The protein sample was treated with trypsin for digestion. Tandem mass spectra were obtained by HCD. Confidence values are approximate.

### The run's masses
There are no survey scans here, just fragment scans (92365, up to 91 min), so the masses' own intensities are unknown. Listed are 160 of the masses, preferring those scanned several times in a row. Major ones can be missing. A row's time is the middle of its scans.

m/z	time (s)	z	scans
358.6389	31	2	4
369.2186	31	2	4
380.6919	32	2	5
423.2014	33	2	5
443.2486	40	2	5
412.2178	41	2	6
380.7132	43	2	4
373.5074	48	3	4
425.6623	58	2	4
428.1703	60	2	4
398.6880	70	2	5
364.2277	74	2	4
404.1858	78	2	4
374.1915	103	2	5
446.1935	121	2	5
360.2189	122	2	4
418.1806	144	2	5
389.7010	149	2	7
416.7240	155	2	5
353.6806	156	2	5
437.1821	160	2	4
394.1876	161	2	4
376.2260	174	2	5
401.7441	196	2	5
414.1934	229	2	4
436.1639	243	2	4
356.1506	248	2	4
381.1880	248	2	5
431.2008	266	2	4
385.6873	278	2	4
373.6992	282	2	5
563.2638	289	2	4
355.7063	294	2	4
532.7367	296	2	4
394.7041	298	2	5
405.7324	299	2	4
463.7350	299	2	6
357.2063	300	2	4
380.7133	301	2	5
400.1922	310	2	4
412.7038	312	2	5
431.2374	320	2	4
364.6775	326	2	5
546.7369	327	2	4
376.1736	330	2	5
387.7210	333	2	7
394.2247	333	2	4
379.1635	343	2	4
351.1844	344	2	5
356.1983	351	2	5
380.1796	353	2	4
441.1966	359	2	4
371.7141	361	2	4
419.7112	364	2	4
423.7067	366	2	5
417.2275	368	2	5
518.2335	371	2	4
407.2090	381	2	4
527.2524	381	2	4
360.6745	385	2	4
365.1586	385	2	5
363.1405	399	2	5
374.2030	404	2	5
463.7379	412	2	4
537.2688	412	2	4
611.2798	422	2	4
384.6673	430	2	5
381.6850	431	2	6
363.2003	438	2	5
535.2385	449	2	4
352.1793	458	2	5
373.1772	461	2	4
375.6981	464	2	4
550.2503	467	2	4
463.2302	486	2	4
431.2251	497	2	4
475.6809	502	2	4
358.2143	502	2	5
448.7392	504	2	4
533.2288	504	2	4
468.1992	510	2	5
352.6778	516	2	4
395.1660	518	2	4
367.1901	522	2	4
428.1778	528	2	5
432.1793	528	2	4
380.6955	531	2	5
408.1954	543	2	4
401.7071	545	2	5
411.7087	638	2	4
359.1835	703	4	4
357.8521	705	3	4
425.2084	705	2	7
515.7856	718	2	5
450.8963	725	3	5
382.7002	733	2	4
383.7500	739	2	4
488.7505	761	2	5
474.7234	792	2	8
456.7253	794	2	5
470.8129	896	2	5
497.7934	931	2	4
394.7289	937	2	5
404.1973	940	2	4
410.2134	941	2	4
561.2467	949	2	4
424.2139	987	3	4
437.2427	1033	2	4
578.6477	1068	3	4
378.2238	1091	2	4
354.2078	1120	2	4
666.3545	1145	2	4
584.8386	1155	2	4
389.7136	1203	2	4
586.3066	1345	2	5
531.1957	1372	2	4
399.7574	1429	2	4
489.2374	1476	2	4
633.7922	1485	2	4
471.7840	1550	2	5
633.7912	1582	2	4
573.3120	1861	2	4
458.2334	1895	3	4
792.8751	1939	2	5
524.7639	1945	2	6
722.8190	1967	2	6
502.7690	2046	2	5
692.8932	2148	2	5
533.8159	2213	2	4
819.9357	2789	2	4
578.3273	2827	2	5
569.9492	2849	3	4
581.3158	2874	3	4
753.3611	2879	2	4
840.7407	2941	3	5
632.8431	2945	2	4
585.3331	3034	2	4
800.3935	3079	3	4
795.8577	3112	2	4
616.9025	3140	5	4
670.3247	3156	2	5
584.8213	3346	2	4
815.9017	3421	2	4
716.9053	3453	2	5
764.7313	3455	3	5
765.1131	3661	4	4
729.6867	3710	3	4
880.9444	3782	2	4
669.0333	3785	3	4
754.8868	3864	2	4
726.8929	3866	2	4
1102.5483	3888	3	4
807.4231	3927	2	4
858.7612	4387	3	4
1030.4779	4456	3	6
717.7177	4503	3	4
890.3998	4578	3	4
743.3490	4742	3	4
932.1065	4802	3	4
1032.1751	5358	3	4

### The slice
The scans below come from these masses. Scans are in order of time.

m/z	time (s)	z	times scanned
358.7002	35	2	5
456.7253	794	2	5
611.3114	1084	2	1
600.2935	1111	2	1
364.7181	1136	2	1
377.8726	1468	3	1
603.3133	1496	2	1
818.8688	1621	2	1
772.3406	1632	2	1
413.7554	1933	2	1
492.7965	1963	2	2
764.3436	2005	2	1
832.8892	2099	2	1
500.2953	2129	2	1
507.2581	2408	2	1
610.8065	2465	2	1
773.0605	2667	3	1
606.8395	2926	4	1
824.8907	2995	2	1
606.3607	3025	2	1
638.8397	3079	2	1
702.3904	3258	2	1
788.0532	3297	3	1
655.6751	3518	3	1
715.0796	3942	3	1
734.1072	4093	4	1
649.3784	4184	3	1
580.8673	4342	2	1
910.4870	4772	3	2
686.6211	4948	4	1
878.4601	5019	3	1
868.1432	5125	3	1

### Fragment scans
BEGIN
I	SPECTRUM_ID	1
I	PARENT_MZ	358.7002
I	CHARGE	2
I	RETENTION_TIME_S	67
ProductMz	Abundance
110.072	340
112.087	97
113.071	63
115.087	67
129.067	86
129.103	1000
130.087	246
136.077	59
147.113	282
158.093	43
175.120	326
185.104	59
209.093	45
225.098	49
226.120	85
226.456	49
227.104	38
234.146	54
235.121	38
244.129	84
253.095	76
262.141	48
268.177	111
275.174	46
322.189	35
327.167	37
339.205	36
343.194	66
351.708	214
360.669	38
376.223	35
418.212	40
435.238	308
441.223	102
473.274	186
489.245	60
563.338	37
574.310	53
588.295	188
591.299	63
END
Fragment ions:
147.113,y1+ +K
275.174,y3+ +GA
376.223,y4+ +T
473.274,y5+ +P
588.295,y6+ +D
244.129,b2+ +KD
129.103,y1-H2O+
130.087,y1-NH3+
226.120,b2-H2O+
227.104,b2-NH3+
327.167,internal PTGA
Suggested sequence: KDPTGAK
Chance of being right: 0.98

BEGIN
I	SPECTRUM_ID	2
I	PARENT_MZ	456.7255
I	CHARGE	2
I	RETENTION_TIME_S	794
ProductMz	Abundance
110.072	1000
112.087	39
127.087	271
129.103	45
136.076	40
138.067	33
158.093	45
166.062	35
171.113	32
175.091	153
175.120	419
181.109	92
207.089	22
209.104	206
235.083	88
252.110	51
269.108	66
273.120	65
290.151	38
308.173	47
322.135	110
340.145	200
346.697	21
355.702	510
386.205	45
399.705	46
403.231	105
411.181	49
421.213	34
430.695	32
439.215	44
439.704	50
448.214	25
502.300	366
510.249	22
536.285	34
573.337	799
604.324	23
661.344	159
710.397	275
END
Fragment ions:
175.120,y1+ +R
290.151,y2+ +D
448.214,y4+ +AS
604.324,y5+ +R
661.344,y6+ +G
399.705,y7++ +H
252.110,b2+ +NH
158.093,y1-NH3+
273.120,y2-NH3+
235.083,b2-NH3+
110.072,immonium H
112.087,immonium R-NH3
Suggested sequence: NHGRASDR
Chance of being right: 0.95

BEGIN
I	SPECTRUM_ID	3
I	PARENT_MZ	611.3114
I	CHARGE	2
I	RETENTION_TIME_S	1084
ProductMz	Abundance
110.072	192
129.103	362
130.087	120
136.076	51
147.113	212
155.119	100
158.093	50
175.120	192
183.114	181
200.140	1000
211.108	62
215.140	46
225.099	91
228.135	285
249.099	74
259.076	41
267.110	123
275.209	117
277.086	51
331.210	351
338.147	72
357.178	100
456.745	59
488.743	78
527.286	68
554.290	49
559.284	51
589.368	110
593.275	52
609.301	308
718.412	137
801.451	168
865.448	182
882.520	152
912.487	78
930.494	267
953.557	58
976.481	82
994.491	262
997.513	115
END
Fragment ions:
147.113,y1+ +K
275.209,y2+ +K
589.368,y5+ +SNL
718.412,y6+ +E
865.448,y7+ +M(ox)
994.491,y8+ +E
554.290,y9++ +L
228.135,b2+ +NL
357.178,b3+ +E
129.103,y1-H2O+
130.087,y1-NH3+
801.451,y7-CH4SO+
930.494,y8-CH4SO+
976.481,y8-H2O+
488.743,y8-H2O++
211.108,b2-NH3+
200.140,a2+
259.076,internal EM(ox)-H2O
277.086,internal EM(ox)
Suggested sequence: NLEM(ox)ESNLKK
Chance of being right: 0.99

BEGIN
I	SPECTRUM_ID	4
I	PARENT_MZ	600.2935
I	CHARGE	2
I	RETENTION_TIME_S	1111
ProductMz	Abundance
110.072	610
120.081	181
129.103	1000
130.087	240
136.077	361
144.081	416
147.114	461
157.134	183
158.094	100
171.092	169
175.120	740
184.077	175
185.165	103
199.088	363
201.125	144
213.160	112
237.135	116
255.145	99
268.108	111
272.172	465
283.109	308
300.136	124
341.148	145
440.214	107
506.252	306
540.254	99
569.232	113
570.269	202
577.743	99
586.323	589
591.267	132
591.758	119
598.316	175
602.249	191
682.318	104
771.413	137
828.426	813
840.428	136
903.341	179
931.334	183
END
Fragment ions: none made
Suggested sequence: no confident match

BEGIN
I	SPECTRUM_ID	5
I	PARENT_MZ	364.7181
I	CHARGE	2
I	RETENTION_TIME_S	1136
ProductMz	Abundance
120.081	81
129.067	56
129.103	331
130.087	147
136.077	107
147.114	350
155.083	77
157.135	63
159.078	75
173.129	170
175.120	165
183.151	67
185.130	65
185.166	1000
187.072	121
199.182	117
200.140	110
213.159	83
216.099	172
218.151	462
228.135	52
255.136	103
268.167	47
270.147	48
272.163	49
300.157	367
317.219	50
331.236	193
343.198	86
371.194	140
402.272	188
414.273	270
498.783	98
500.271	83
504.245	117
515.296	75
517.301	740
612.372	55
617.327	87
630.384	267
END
Fragment ions:
147.114,y1+ +K
317.219,y3+ +GL
414.273,y4+ +P
216.099,b2+ +TN
129.103,y1-H2O+
130.087,y1-NH3+
Suggested sequence: TNVPGLK
Chance of being right: 0.90

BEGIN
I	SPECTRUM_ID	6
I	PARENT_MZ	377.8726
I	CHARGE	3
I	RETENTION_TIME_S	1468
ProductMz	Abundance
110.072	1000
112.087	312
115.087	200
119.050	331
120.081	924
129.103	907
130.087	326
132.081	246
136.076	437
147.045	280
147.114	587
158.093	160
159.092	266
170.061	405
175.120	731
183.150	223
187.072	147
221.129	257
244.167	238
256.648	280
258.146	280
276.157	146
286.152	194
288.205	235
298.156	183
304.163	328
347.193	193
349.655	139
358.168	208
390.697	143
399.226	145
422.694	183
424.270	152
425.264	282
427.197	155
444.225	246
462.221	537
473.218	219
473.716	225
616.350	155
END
Fragment ions:
147.114,y1+ +K
276.157,y2+ +E
347.193,y3+ +A
462.221,y4+ +D
158.093,b2++ +WK
444.225,b3+ +E
129.103,y1-H2O+
130.087,y1-NH3+
258.146,y2-H2O+
298.156,b2-NH3+
427.197,b3-NH3+
159.092,immonium W
Suggested sequence: WKEIIDAEK
Chance of being right: 0.99

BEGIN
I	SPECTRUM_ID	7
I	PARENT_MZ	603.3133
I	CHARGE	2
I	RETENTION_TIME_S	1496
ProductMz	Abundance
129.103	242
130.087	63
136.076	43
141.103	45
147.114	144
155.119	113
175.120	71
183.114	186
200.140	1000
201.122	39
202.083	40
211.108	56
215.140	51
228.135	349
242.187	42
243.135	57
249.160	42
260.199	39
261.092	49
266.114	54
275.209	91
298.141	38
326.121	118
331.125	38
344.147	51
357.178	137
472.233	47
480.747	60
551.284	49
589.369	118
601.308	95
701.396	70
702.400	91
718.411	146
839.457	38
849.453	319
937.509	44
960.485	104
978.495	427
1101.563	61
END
Relative to scan 3, this peptide measures about 16.00 Da lighter. The peaks in common include scan 3's b2+, b3+, y1+, y2+, y5+ and y6+. Shifted by that mass: scan 3's y7+ to 849.453, y8+ to 978.495.
Fragment ions:
147.114,y1+ +K
275.209,y2+ +K
589.369,y5+ +SNL
718.411,y6+ +E
849.453,y7+ +M
978.495,y8+ +E
228.135,b2+ +NL
357.178,b3+ +E
129.103,y1-H2O+
130.087,y1-NH3+
960.485,y8-H2O+
480.747,y8-H2O++
211.108,b2-NH3+
200.140,a2+
202.083,internal SN
215.140,internal LE-CO
242.187,internal LK
243.135,internal LE
261.092,internal EM
331.125,internal ESN
Suggested sequence: NLEMESNLKK
Chance of being right: 0.99

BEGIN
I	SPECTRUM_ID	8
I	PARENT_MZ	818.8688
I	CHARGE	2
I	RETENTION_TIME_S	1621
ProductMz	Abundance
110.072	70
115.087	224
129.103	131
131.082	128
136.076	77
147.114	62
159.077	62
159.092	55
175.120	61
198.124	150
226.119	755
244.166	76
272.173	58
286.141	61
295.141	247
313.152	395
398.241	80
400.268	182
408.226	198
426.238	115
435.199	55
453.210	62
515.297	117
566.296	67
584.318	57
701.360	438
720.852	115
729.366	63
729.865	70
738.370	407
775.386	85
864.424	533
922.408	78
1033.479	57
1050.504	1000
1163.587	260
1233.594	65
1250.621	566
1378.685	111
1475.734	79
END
Fragment ions:
147.114,y1+ +K
775.386,y7+
129.103,y1-H2O+
136.076,immonium Y
Suggested sequence: YNMGNGGPAPESVTDK
Chance of being right: 0.60
Probably co-isolated: SAPQSIWYGEDRPK [z=2] - b2+ 159.077, y2+ 244.166, y3+ 400.268, y4+ 515.297, y6+ 701.360, y7+ 864.424, y8+ 1050.504, y9+ 1163.587, y10+ 1250.621, y12+ 1475.734

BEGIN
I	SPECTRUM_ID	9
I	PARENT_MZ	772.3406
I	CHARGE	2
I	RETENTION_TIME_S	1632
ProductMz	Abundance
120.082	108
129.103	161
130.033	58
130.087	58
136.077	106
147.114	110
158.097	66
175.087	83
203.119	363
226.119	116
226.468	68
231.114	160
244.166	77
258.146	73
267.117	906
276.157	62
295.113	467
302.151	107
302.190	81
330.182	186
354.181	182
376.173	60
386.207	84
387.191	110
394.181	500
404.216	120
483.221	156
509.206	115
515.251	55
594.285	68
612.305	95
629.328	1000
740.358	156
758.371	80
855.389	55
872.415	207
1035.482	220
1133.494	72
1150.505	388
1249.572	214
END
Fragment ions:
147.114,y1+ +K
276.157,y2+ +E
404.216,y3+ +Q
629.328,y5+ +PQ
758.371,y6+ +E
872.415,y7+ +N
1035.482,y8+ +Y
1150.505,y9+ +D
1249.572,y10+ +V
295.113,b2+ +M(ox)F
394.181,b3+ +V
509.206,b4+ +D
129.103,y1-H2O+
130.087,y1-NH3+
258.146,y2-H2O+
386.207,y3-H2O+
387.191,y3-NH3+
515.251,y4-NH3+
612.305,y5-NH3+
740.358,y6-H2O+
855.389,y7-NH3+
231.114,b2-CH4SO+
330.182,b3-CH4SO+
376.173,b3-H2O+
267.117,a2+
226.119,internal PQ
354.181,internal PQQ
483.221,internal EPQQ
120.082,immonium F
136.077,immonium Y
Suggested sequence: M(ox)FVDYNEPQQEK
Chance of being right: 0.99

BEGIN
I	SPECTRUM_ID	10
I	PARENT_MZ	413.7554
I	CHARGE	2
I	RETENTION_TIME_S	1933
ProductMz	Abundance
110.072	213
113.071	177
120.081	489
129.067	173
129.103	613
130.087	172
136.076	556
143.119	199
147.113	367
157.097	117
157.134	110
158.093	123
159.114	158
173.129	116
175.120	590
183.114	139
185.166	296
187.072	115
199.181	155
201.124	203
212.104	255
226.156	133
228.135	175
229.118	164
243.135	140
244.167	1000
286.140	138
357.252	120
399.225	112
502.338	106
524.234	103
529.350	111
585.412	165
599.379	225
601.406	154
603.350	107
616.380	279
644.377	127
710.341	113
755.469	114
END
Fragment ions:
147.113,y1+ +K
244.167,y2+ +P
357.252,y3+ +L
599.379,y5+ +EL
755.469,y7+ +GV
129.067,b2+ +AG
228.135,b3+ +V
129.103,y1-H2O+
130.087,y1-NH3+
226.156,y2-H2O+
286.140,internal GVE
399.225,internal GVEL
Suggested sequence: AGVELLPK
Chance of being right: 0.99

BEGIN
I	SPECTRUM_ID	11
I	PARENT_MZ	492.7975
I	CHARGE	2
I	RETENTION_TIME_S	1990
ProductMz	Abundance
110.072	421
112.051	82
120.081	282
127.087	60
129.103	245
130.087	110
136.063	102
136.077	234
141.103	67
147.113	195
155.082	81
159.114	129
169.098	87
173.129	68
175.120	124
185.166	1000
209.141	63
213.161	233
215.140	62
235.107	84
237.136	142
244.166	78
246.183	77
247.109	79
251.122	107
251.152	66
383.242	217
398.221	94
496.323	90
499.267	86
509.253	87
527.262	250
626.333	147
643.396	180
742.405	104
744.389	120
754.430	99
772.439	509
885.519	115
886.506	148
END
Fragment ions:
147.113,y1+ +K
246.183,y2+ +V
383.242,y3+ +H
496.323,y4+ +L
643.396,y5+ +F
772.439,y6+ +E
885.519,y7+ +I
213.161,b2+ +VI
129.103,y1-H2O+
130.087,y1-NH3+
754.430,y6-H2O+
185.166,a2+
209.141,internal HV-CO
237.136,internal HV
251.152,internal LH
398.221,internal FLH
527.262,internal EFLH
110.072,immonium H
120.081,immonium F
Suggested sequence: VIEFLHVK
Chance of being right: 0.99

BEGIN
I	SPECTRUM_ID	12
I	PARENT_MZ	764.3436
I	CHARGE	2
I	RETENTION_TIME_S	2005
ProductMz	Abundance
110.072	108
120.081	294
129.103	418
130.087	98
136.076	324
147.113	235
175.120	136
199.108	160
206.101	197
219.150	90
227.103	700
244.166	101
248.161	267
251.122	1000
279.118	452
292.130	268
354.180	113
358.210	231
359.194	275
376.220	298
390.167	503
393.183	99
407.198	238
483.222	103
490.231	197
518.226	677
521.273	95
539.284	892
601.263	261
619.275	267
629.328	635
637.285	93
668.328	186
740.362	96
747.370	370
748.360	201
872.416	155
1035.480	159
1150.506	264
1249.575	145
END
Compared with scan 9, the neutral mass is about 15.99 Da lighter. Recurring here: that scan's y1+, y5+, y7+, y8+, y9+ and y10+. Shifted by that mass: that scan's b2+ to 279.118.
Fragment ions:
147.113,y1+ +K
629.328,y5+
872.416,y7+ +NE
1035.480,y8+ +Y
1150.506,y9+ +D
1249.575,y10+ +V
279.118,b2+ +MF
129.103,y1-H2O+
130.087,y1-NH3+
740.362,y6-H2O+
251.122,a2+
354.180,internal PQQ
483.222,internal EPQQ
120.081,immonium F
136.076,immonium Y
Suggested sequence: MFVDYNEPQQEK
Chance of being right: 0.99

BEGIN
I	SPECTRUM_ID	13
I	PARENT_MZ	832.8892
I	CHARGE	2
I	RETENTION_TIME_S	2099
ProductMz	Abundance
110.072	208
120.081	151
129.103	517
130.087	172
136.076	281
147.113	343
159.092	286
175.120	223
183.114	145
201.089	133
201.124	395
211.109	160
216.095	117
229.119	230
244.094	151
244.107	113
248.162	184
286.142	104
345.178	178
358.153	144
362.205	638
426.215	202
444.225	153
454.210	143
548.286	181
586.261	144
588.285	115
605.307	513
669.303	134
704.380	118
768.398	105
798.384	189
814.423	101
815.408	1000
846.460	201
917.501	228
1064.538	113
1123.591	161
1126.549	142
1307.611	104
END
Fragment ions:
147.113,y1+ +K
846.460,y7+
917.501,y8+ +A
1064.538,y9+ +M(ox)
1307.611,y11+ +DQ
229.119,b2+ +EV
129.103,y1-H2O+
130.087,y1-NH3+
588.285,y10-NH3++
211.109,b2-H2O+
201.124,a2+
Suggested sequence: EVEDQM(ox)ASLQEELK
Chance of being right: 0.90

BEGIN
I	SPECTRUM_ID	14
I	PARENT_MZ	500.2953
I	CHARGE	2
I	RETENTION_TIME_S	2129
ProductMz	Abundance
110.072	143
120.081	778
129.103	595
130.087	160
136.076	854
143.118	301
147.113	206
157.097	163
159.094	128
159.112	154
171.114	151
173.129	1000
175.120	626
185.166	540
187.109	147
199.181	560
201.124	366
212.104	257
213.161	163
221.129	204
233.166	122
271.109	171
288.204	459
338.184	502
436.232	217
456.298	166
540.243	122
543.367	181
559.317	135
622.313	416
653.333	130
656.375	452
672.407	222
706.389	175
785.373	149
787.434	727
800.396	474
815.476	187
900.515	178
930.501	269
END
Fragment ions:
175.120,y1+ +R
288.204,y2+ +I
543.367,y5+ +GVV
672.407,y6+ +E
787.434,y7+ +D
900.515,y8+ +L
213.161,b2+ +VL
185.166,a2+
Suggested sequence: VLDEGVVIR
Chance of being right: 0.70
Not ruled out: VLDEGIVVR (confidence 0.20)
Different peptides fit this precursor.

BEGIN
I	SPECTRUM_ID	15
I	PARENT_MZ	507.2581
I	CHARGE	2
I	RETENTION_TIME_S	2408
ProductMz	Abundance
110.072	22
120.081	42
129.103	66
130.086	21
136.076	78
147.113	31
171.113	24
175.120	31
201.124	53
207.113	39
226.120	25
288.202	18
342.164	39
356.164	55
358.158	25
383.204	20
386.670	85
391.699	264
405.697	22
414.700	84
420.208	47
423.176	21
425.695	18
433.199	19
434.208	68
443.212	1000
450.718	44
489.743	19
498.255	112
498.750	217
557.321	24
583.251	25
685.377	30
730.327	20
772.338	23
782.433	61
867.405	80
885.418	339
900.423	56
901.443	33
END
Fragment ions: none made
Suggested sequence: unknown

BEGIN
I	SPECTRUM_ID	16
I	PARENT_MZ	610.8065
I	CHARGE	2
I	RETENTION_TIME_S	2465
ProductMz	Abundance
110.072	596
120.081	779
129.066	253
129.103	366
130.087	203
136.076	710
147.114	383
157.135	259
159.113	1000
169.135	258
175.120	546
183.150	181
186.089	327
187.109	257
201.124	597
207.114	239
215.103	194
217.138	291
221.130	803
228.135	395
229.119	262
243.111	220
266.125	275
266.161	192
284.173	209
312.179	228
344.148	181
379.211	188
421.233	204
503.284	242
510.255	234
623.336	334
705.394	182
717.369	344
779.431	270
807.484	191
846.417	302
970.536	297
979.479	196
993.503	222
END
Fragment ions:
175.120,y1+ +R
312.179,y2+ +H
717.369,y5+ +YIE
846.417,y6+ +E
228.135,b3+ +GGL
110.072,immonium H
120.081,immonium F
136.076,immonium Y
Suggested sequence: GGLFEYIEHR
Chance of being right: 0.75

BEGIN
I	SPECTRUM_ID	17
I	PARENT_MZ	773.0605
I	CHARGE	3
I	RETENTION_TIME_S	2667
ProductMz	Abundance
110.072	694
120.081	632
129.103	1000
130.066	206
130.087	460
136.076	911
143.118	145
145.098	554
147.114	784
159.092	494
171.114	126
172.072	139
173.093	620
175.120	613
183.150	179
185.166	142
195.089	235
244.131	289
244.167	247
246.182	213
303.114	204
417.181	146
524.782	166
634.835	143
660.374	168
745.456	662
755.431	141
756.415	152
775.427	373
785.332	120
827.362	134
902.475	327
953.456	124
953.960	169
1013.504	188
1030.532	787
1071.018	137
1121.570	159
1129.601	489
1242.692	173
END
Fragment ions:
175.120,y1+ +R
524.782,b10-H2O++
110.072,immonium H
120.081,immonium F
159.092,immonium W
Suggested sequence: RLTGLHETASISDFSWGVANR
Chance of being right: 0.55

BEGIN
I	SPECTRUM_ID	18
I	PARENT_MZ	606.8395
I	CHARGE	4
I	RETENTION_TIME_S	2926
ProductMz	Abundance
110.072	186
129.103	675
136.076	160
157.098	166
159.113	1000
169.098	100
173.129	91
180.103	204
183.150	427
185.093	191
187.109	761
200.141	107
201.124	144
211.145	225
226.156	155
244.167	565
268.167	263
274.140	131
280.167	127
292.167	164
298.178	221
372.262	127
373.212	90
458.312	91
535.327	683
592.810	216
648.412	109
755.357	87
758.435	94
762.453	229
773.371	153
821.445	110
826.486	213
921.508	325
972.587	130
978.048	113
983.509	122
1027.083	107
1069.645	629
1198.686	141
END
Fragment ions:
244.167,y2+ +PK
372.262,y3+ +K
535.327,y4+ +Y
268.167,y4++
648.412,y5+ +I
762.453,y6+ +N
972.587,y8+ +PL
1069.645,y9+ +P
1198.686,y10+ +E
821.445,y14++
921.508,y16++ +SL
978.048,y17++ +L
187.109,b2+ +VS
373.212,b4+ +VS
129.103,y1-H2O+
226.156,y2-H2O+
169.098,b2-H2O+
159.113,a2+
157.098,internal SP-CO
173.129,internal LS-CO
183.150,internal PL-CO
185.093,internal SP
200.141,internal AK
201.124,internal LS
211.145,internal PL
274.140,internal SVS
280.167,internal SPL-H2O
292.167,internal YK
298.178,internal SPL
136.076,immonium Y
Suggested sequence: VSVSPLSLEDAKEPPLNIYKPK
Chance of being right: 0.99

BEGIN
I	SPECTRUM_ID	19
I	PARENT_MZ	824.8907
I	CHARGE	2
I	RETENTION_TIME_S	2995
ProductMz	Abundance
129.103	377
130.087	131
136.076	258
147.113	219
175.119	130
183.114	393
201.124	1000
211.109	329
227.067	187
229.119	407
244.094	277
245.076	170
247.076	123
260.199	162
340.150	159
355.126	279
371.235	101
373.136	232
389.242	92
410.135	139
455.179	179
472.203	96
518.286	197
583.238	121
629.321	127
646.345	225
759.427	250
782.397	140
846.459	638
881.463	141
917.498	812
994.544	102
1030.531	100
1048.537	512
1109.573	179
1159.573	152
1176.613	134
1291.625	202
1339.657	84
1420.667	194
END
Relative to scan 13, this peptide measures about 16.00 Da lighter. The peaks in common include scan 13's b2+, y1+, y7+ and y8+. Shifted by that mass: that scan's y9+ to 1048.537, y11+ to 1291.625.
Fragment ions:
147.113,y1+ +K
260.199,y2+ +L
389.242,y3+ +E
518.286,y4+ +E
646.345,y5+ +Q
759.427,y6+ +L
846.459,y7+ +S
917.498,y8+ +A
1048.537,y9+ +M
1291.625,y11+ +DQ
1420.667,y12+ +E
229.119,b2+ +EV
129.103,y1-H2O+
130.087,y1-NH3+
629.321,y5-NH3+
1030.531,y9-H2O+
1159.573,y10-NH3+
211.109,b2-H2O+
340.150,b3-H2O+
455.179,b4-H2O+
583.238,b5-H2O+
201.124,a2+
227.067,internal ED-H2O
244.094,internal DQ
245.076,internal ED
355.126,internal EDQ-H2O
373.136,internal EDQ
472.203,internal VEDQ
Suggested sequence: EVEDQMASLQEELK
Chance of being right: 0.99

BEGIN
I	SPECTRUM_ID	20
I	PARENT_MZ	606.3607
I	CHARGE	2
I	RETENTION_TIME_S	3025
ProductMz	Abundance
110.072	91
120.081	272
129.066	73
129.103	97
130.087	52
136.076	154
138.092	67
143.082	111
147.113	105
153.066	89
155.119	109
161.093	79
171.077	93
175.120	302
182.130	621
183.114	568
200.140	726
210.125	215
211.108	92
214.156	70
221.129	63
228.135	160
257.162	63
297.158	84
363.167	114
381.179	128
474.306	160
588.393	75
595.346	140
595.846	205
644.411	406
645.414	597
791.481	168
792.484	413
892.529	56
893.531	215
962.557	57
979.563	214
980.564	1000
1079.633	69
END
Fragment ions:
147.113,y1+ +K
129.103,y1-H2O+
130.087,y1-NH3+
214.156,a2+
110.072,immonium H
136.076,immonium Y
Suggested sequence: QIYLHSLPIK
Chance of being right: 0.25
Not ruled out: QIPAPFRARR (confidence 0.15)
Different peptides fit this precursor.

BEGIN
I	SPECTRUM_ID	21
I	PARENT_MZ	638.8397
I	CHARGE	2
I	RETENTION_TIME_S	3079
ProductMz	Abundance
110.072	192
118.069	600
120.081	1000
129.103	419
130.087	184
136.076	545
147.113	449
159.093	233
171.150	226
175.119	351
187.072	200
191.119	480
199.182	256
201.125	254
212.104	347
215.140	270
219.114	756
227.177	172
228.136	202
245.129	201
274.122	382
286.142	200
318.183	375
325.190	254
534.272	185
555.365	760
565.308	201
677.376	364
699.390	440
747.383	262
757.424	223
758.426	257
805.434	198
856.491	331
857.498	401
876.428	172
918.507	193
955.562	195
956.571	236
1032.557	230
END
Fragment ions:
147.113,y1+ +K
677.376,y6+
805.434,y7+ +Q
918.507,y8+ +L
1032.557,y9+ +N
565.308,y10++ +P
245.129,b2+ +FP
129.103,y1-H2O+
130.087,y1-NH3+
325.190,internal PNL
120.081,immonium F
Suggested sequence: FPNLQGITQMK
Chance of being right: 0.50
Not ruled out: FPNLQGLTQMK (confidence 0.50)
Leucine and isoleucine cannot be told apart here.
Probably co-isolated: DAVLEGGVPFDR [z=2] - y1+ 175.119, b2+ 187.072, b3+ 286.142, y4+ 534.272, y7+ 747.383, y8+ 876.428

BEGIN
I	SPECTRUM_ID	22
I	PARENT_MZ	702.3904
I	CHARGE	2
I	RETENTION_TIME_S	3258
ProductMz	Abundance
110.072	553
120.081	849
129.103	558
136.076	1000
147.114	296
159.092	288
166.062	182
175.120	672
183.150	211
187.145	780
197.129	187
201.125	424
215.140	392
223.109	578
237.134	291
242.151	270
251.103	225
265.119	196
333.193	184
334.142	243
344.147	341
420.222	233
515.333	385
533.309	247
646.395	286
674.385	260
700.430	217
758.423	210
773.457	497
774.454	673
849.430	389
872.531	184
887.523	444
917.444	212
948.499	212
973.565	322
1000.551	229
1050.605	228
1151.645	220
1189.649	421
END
Fragment ions:
175.120,y1+ +R
674.385,y6+
773.457,y7+ +V
872.531,y8+ +V
973.565,y9+ +T
1189.649,y11+ +SE
215.140,b2+ +TL
197.129,b2-H2O+
187.145,a2+
Suggested sequence: TLSETVVADSLLR
Chance of being right: 0.99

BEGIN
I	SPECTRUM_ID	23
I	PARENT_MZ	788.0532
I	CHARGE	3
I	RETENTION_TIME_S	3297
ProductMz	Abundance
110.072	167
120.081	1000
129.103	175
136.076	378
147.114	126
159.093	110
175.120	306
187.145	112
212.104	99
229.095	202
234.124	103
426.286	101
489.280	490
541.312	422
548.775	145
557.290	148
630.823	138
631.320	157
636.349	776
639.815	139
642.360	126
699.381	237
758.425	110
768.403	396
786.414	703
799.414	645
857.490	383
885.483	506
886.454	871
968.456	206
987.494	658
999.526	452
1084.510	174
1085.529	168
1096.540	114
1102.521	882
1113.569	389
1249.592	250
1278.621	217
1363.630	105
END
Fragment ions:
175.120,y1+ +R
489.280,y4+ +SNL
636.349,y5+ +F
799.414,y6+ +Y
886.454,y7+ +S
987.494,y8+ +T
1102.521,y9+ +D
1249.592,y10+ +F
1363.630,y11+ +N
426.286,b4+
541.312,b5+ +D
642.360,b6+ +T
699.381,b7+ +G
786.414,b8+ +S
885.483,b9+ +V
999.526,b10+ +N
1113.569,b11+ +N
557.290,b11++
630.823,b12++ +F
1084.510,y9-H2O+
768.403,b8-H2O+
1096.540,b11-NH3+
548.775,b11-NH3++
857.490,a9+
229.095,internal NN
120.081,immonium F
136.076,immonium Y
631.320,b12++ isotope
Suggested sequence: RVGLDTGSVNNFDTSYFSNLR
Chance of being right: 0.99

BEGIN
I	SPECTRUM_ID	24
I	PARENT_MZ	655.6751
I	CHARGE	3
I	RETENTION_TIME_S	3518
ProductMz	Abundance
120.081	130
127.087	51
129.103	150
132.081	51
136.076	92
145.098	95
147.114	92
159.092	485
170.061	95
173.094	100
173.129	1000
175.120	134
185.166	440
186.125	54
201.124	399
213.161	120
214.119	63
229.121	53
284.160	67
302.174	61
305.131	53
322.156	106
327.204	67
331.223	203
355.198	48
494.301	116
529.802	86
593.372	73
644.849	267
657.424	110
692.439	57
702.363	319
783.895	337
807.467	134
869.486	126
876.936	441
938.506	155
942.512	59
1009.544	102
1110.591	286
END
Fragment ions:
175.120,y1+ +R
331.223,y2+ +R
529.802,y9++
644.849,y11++ +TE
702.363,y12++ +D
783.895,y13++ +Y
876.936,y14++ +W
213.161,b2+ +LV
942.512,y8-NH3+
185.166,a2+
145.098,internal TA-CO
173.094,internal TA
229.121,internal EV
136.076,immonium Y
159.092,immonium W
Suggested sequence: LVWYDTEVTAIVEDRR
Chance of being right: 0.90
Probably co-isolated: TVTAMDVVYALK [z=2] - y1+ 147.114, b2+ 201.124, b3+ 302.174, y4+ 494.301, y5+ 593.372, y6+ 692.439, y7+ 807.467, y8+ 938.506, y9+ 1009.544, y10+ 1110.591

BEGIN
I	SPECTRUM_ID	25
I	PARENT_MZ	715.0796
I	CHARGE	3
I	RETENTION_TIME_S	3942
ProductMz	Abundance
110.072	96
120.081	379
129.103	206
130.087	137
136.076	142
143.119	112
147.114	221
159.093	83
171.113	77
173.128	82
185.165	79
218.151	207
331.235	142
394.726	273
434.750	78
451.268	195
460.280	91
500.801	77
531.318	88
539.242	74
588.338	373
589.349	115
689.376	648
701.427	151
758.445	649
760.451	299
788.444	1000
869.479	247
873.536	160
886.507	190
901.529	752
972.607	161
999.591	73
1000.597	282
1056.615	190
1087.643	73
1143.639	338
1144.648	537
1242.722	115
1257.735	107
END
Fragment ions:
147.114,y1+ +K
218.151,y2+ +A
331.235,y3+ +I
460.280,y4+ +E
531.318,y5+ +A
588.338,y6+ +G
701.427,y7+ +L
758.445,y8+ +G
886.507,y9+ +Q
999.591,y10+ +L
1056.615,y11+ +G
1143.639,y12+ +S
1242.722,y13+ +V
689.376,b6+
788.444,b7+ +V
394.726,b7++
901.529,b8+ +L
451.268,b8++
1000.597,b9+ +V
500.801,b9++
1087.643,b10+ +S
1144.648,b11+ +G
1257.735,b12+ +L
129.103,y1-H2O+
130.087,y1-NH3+
869.479,y9-NH3+
434.750,y9-H2O++
760.451,a7+
873.536,a8+
972.607,a9+
143.119,internal GL-CO
171.113,internal GL
120.081,immonium F
Suggested sequence: RLFASNVLVSGLQGLGAEIAK
Chance of being right: 0.70
Not ruled out: RLFASNVLVSGIQGLGAEIAK (confidence 0.30)
Leucine and isoleucine cannot be told apart here.

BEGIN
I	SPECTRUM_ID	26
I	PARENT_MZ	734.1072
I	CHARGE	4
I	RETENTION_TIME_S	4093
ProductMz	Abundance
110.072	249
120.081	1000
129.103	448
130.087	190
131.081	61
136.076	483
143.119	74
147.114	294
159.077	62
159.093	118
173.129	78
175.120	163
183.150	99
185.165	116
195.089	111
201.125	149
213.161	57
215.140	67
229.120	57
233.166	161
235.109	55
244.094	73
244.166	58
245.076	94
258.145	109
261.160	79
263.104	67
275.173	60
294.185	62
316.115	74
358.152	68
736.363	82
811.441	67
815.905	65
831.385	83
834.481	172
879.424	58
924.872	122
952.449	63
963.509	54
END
Fragment ions:
147.114,y1+ +K
275.173,y2+ +Q
244.166,y4++ +VI
834.481,y7+ +PSY
963.509,y8+ +E
811.441,y14++
244.094,b2+ +QD
129.103,y1-H2O+
130.087,y1-NH3+
258.145,y2-NH3+
185.165,internal VI-CO
195.089,internal GH
213.161,internal VI
215.140,internal TI
235.109,internal DF-CO
245.076,internal DE
263.104,internal DF
316.115,internal DEA
110.072,immonium H
120.081,immonium F
136.076,immonium Y
Suggested sequence: QDFDEAMAQYIHTIGHLEPSYVIQK
Chance of being right: 0.90

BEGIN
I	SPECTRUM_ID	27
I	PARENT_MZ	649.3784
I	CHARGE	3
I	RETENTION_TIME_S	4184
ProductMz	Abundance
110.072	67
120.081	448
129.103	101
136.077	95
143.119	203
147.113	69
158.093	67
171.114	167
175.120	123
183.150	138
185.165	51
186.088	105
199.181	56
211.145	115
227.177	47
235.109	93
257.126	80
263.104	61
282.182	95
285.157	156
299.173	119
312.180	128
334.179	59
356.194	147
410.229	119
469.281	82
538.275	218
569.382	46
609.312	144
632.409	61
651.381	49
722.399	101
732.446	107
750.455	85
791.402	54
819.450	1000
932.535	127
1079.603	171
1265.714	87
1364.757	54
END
Fragment ions:
175.120,y1+ +R
312.180,y2+ +H
538.275,y4+ +PE
609.312,y5+ +A
722.399,y6+ +L
819.450,y7+ +P
410.229,y7++
932.535,y8+ +I
1079.603,y9+ +F
1265.714,y11+ +SV
171.114,b2+ +VA
285.157,b3+ +N
356.194,b4+ +A
469.281,b5+ +I
158.093,y1-NH3+
750.455,b8-H2O+
143.119,a2+
183.150,internal IP-CO
186.088,internal AN
199.181,internal II-CO
211.145,internal IP
227.177,internal II
257.126,internal ANA
282.182,internal PLA
299.173,internal NAI
334.179,internal SVF
110.072,immonium H
120.081,immonium F
Suggested sequence: VANAIIVSVFIPLAPEHR
Chance of being right: 0.50
Not ruled out: VANAIIVSVFLPLAPEHR (confidence 0.50)
Leucine and isoleucine cannot be told apart here.

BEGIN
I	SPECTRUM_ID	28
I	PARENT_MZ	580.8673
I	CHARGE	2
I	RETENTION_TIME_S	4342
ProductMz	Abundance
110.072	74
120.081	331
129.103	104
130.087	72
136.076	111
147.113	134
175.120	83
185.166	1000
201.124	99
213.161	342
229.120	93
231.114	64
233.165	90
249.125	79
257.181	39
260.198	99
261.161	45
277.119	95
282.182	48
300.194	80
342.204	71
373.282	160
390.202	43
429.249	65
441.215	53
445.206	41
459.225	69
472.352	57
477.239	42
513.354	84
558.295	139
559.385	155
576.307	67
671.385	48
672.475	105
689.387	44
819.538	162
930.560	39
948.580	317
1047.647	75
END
Fragment ions:
147.113,y1+ +K
260.198,y2+ +L
373.282,y3+ +L
472.352,y4+ +V
559.385,y5+ +S
672.475,y6+ +I
819.538,y7+ +F
948.580,y8+ +E
1047.647,y9+ +V
213.161,b2+ +IV
342.204,b3+ +E
689.387,b6+ +FIS
129.103,y1-H2O+
130.087,y1-NH3+
671.385,b6-H2O+
185.166,a2+
201.124,internal IS
229.120,internal VE
233.165,internal FI-CO
249.125,internal EF-CO
261.161,internal FI
277.119,internal EF
282.182,internal ISV-H2O
300.194,internal ISV
390.202,internal EFI
477.239,internal EFIS
120.081,immonium F
Suggested sequence: IVEFISVLLK
Chance of being right: 0.99

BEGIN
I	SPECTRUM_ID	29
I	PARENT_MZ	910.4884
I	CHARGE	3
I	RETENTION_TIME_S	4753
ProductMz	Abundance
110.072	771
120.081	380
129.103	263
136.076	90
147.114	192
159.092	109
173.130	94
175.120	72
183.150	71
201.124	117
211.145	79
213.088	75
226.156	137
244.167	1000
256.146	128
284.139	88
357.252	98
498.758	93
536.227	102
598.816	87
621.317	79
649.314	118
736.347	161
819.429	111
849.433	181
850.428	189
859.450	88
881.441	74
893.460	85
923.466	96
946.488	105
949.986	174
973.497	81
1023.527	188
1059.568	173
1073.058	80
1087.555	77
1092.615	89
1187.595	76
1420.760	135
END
Fragment ions:
147.114,y1+ +K
244.167,y2+ +P
357.252,y3+ +I
1092.615,y9+
1420.760,y13+
201.124,b2+ +LS
621.317,b5+ +PWH
736.347,b6+ +D
849.433,b7+ +I
946.488,b8+ +P
1059.568,b9+ +L
598.816,b10++ +H
819.429,b15++
949.986,b17++ +FN
1023.527,b18++ +F
1073.058,b19++ +V
129.103,y1-H2O+
226.156,y2-H2O+
173.130,a2+
183.150,internal IP-CO
211.145,internal IP
256.146,internal PW-CO
284.139,internal PW
536.227,internal PWHD
649.314,internal PWHDI
110.072,immonium H
120.081,immonium F
159.092,immonium W
Suggested sequence: LSPWHDIPLHLGDGVFNFVVEIPK
Chance of being right: 0.50
Not ruled out: ISPWHDIPLHLGDGVFNFVVEIPK (confidence 0.50)
Leucine and isoleucine cannot be told apart here.

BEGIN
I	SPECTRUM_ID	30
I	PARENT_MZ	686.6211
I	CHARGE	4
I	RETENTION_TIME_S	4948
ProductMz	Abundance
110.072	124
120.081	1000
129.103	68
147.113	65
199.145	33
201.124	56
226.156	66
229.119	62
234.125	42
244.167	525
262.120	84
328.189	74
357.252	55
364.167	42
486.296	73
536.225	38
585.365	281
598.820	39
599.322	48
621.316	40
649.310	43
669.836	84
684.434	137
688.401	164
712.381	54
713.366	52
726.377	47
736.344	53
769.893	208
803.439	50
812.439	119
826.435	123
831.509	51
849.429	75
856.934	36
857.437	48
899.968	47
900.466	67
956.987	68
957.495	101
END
Fragment ions: none made
Suggested sequence: none found

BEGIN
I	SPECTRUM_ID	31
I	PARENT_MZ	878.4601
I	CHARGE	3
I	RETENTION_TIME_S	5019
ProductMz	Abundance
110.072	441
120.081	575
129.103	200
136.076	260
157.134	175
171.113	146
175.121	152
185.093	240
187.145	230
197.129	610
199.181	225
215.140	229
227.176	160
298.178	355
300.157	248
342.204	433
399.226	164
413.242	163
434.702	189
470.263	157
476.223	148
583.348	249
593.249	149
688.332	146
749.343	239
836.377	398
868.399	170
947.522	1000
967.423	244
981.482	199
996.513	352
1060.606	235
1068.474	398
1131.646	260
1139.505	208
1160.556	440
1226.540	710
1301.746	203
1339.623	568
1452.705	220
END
Fragment ions:
996.513,y10+
300.157,b3+ +AID
413.242,b4+ +L
129.103,y1-H2O+
157.134,a2+
120.081,immonium F
136.076,immonium Y
Suggested sequence: AIDLLYDAALVSSGFTPDNPAQLGGK
Chance of being right: 0.50

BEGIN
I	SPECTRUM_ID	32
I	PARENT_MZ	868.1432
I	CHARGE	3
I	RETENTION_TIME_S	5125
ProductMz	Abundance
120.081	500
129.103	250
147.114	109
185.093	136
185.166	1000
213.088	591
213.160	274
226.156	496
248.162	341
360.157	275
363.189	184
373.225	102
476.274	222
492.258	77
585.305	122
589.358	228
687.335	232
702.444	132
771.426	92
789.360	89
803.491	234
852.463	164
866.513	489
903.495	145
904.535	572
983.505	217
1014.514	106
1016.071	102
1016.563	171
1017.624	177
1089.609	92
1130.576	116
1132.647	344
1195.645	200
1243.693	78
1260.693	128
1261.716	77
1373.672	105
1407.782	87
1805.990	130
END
Fragment ions:
147.114,y1+ +K
248.162,y2+ +T
363.189,y3+ +D
476.274,y4+ +L
589.358,y5+ +L
702.444,y6+ +L
803.491,y7+ +T
904.535,y8+ +T
1017.624,y9+ +I
1132.647,y10+ +D
1407.782,y12+ +FQ
1805.990,y16+
903.495,y16++
1016.071,y18++ +PK
1089.609,y19++ +F
213.160,b2+ +VI
129.103,y1-H2O+
1243.693,y11-NH3+
185.166,a2+
185.093,internal PD-CO
213.088,internal PD
226.156,internal PK
360.157,internal PDF
373.225,internal FPK
585.305,internal PDFPK
120.081,immonium F
Suggested sequence: VIPDFPKPGIMFQDITTLLLDTK
Chance of being right: 0.99

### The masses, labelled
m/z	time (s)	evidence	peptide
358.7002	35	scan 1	KDPTGAK
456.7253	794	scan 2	NHGRASDR
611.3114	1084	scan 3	NLEM(ox)ESNLKK
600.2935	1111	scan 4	unknown
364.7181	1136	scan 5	TNVPGLK
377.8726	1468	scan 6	WKEIIDAEK
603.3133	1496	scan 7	NLEMESNLKK
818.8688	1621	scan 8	YNMGNGGPAPESVTDK (uncertain)
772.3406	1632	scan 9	M(ox)FVDYNEPQQEK
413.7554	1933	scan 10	AGVELLPK
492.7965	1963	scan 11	VIEFLHVK
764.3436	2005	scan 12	MFVDYNEPQQEK
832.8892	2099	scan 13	EVEDQM(ox)ASLQEELK
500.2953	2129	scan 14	VLDEGVVIR (uncertain)
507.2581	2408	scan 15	unknown
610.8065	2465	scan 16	GGLFEYIEHR (uncertain)
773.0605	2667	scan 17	RLTGLHETASISDFSWGVANR (uncertain)
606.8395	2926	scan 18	VSVSPLSLEDAKEPPLNIYKPK
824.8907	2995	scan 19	EVEDQMASLQEELK
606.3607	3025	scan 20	QIYLHSLPIK (only a guess)
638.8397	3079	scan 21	FPNLQGITQMK (I or L uncertain)
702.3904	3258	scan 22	TLSETVVADSLLR
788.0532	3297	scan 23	RVGLDTGSVNNFDTSYFSNLR
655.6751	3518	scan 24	LVWYDTEVTAIVEDRR
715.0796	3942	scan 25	RLFASNVLVSGLQGLGAEIAK (I or L uncertain)
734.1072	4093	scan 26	QDFDEAMAQYIHTIGHLEPSYVIQK
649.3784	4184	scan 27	VANAIIVSVFIPLAPEHR (I or L uncertain)
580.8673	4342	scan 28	IVEFISVLLK
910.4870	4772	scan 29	LSPWHDIPLHLGDGVFNFVVEIPK (I or L uncertain)
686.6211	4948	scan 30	unknown
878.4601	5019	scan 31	AIDLLYDAALVSSGFTPDNPAQLGGK (only a guess)
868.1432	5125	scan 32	VIPDFPKPGIMFQDITTLLLDTK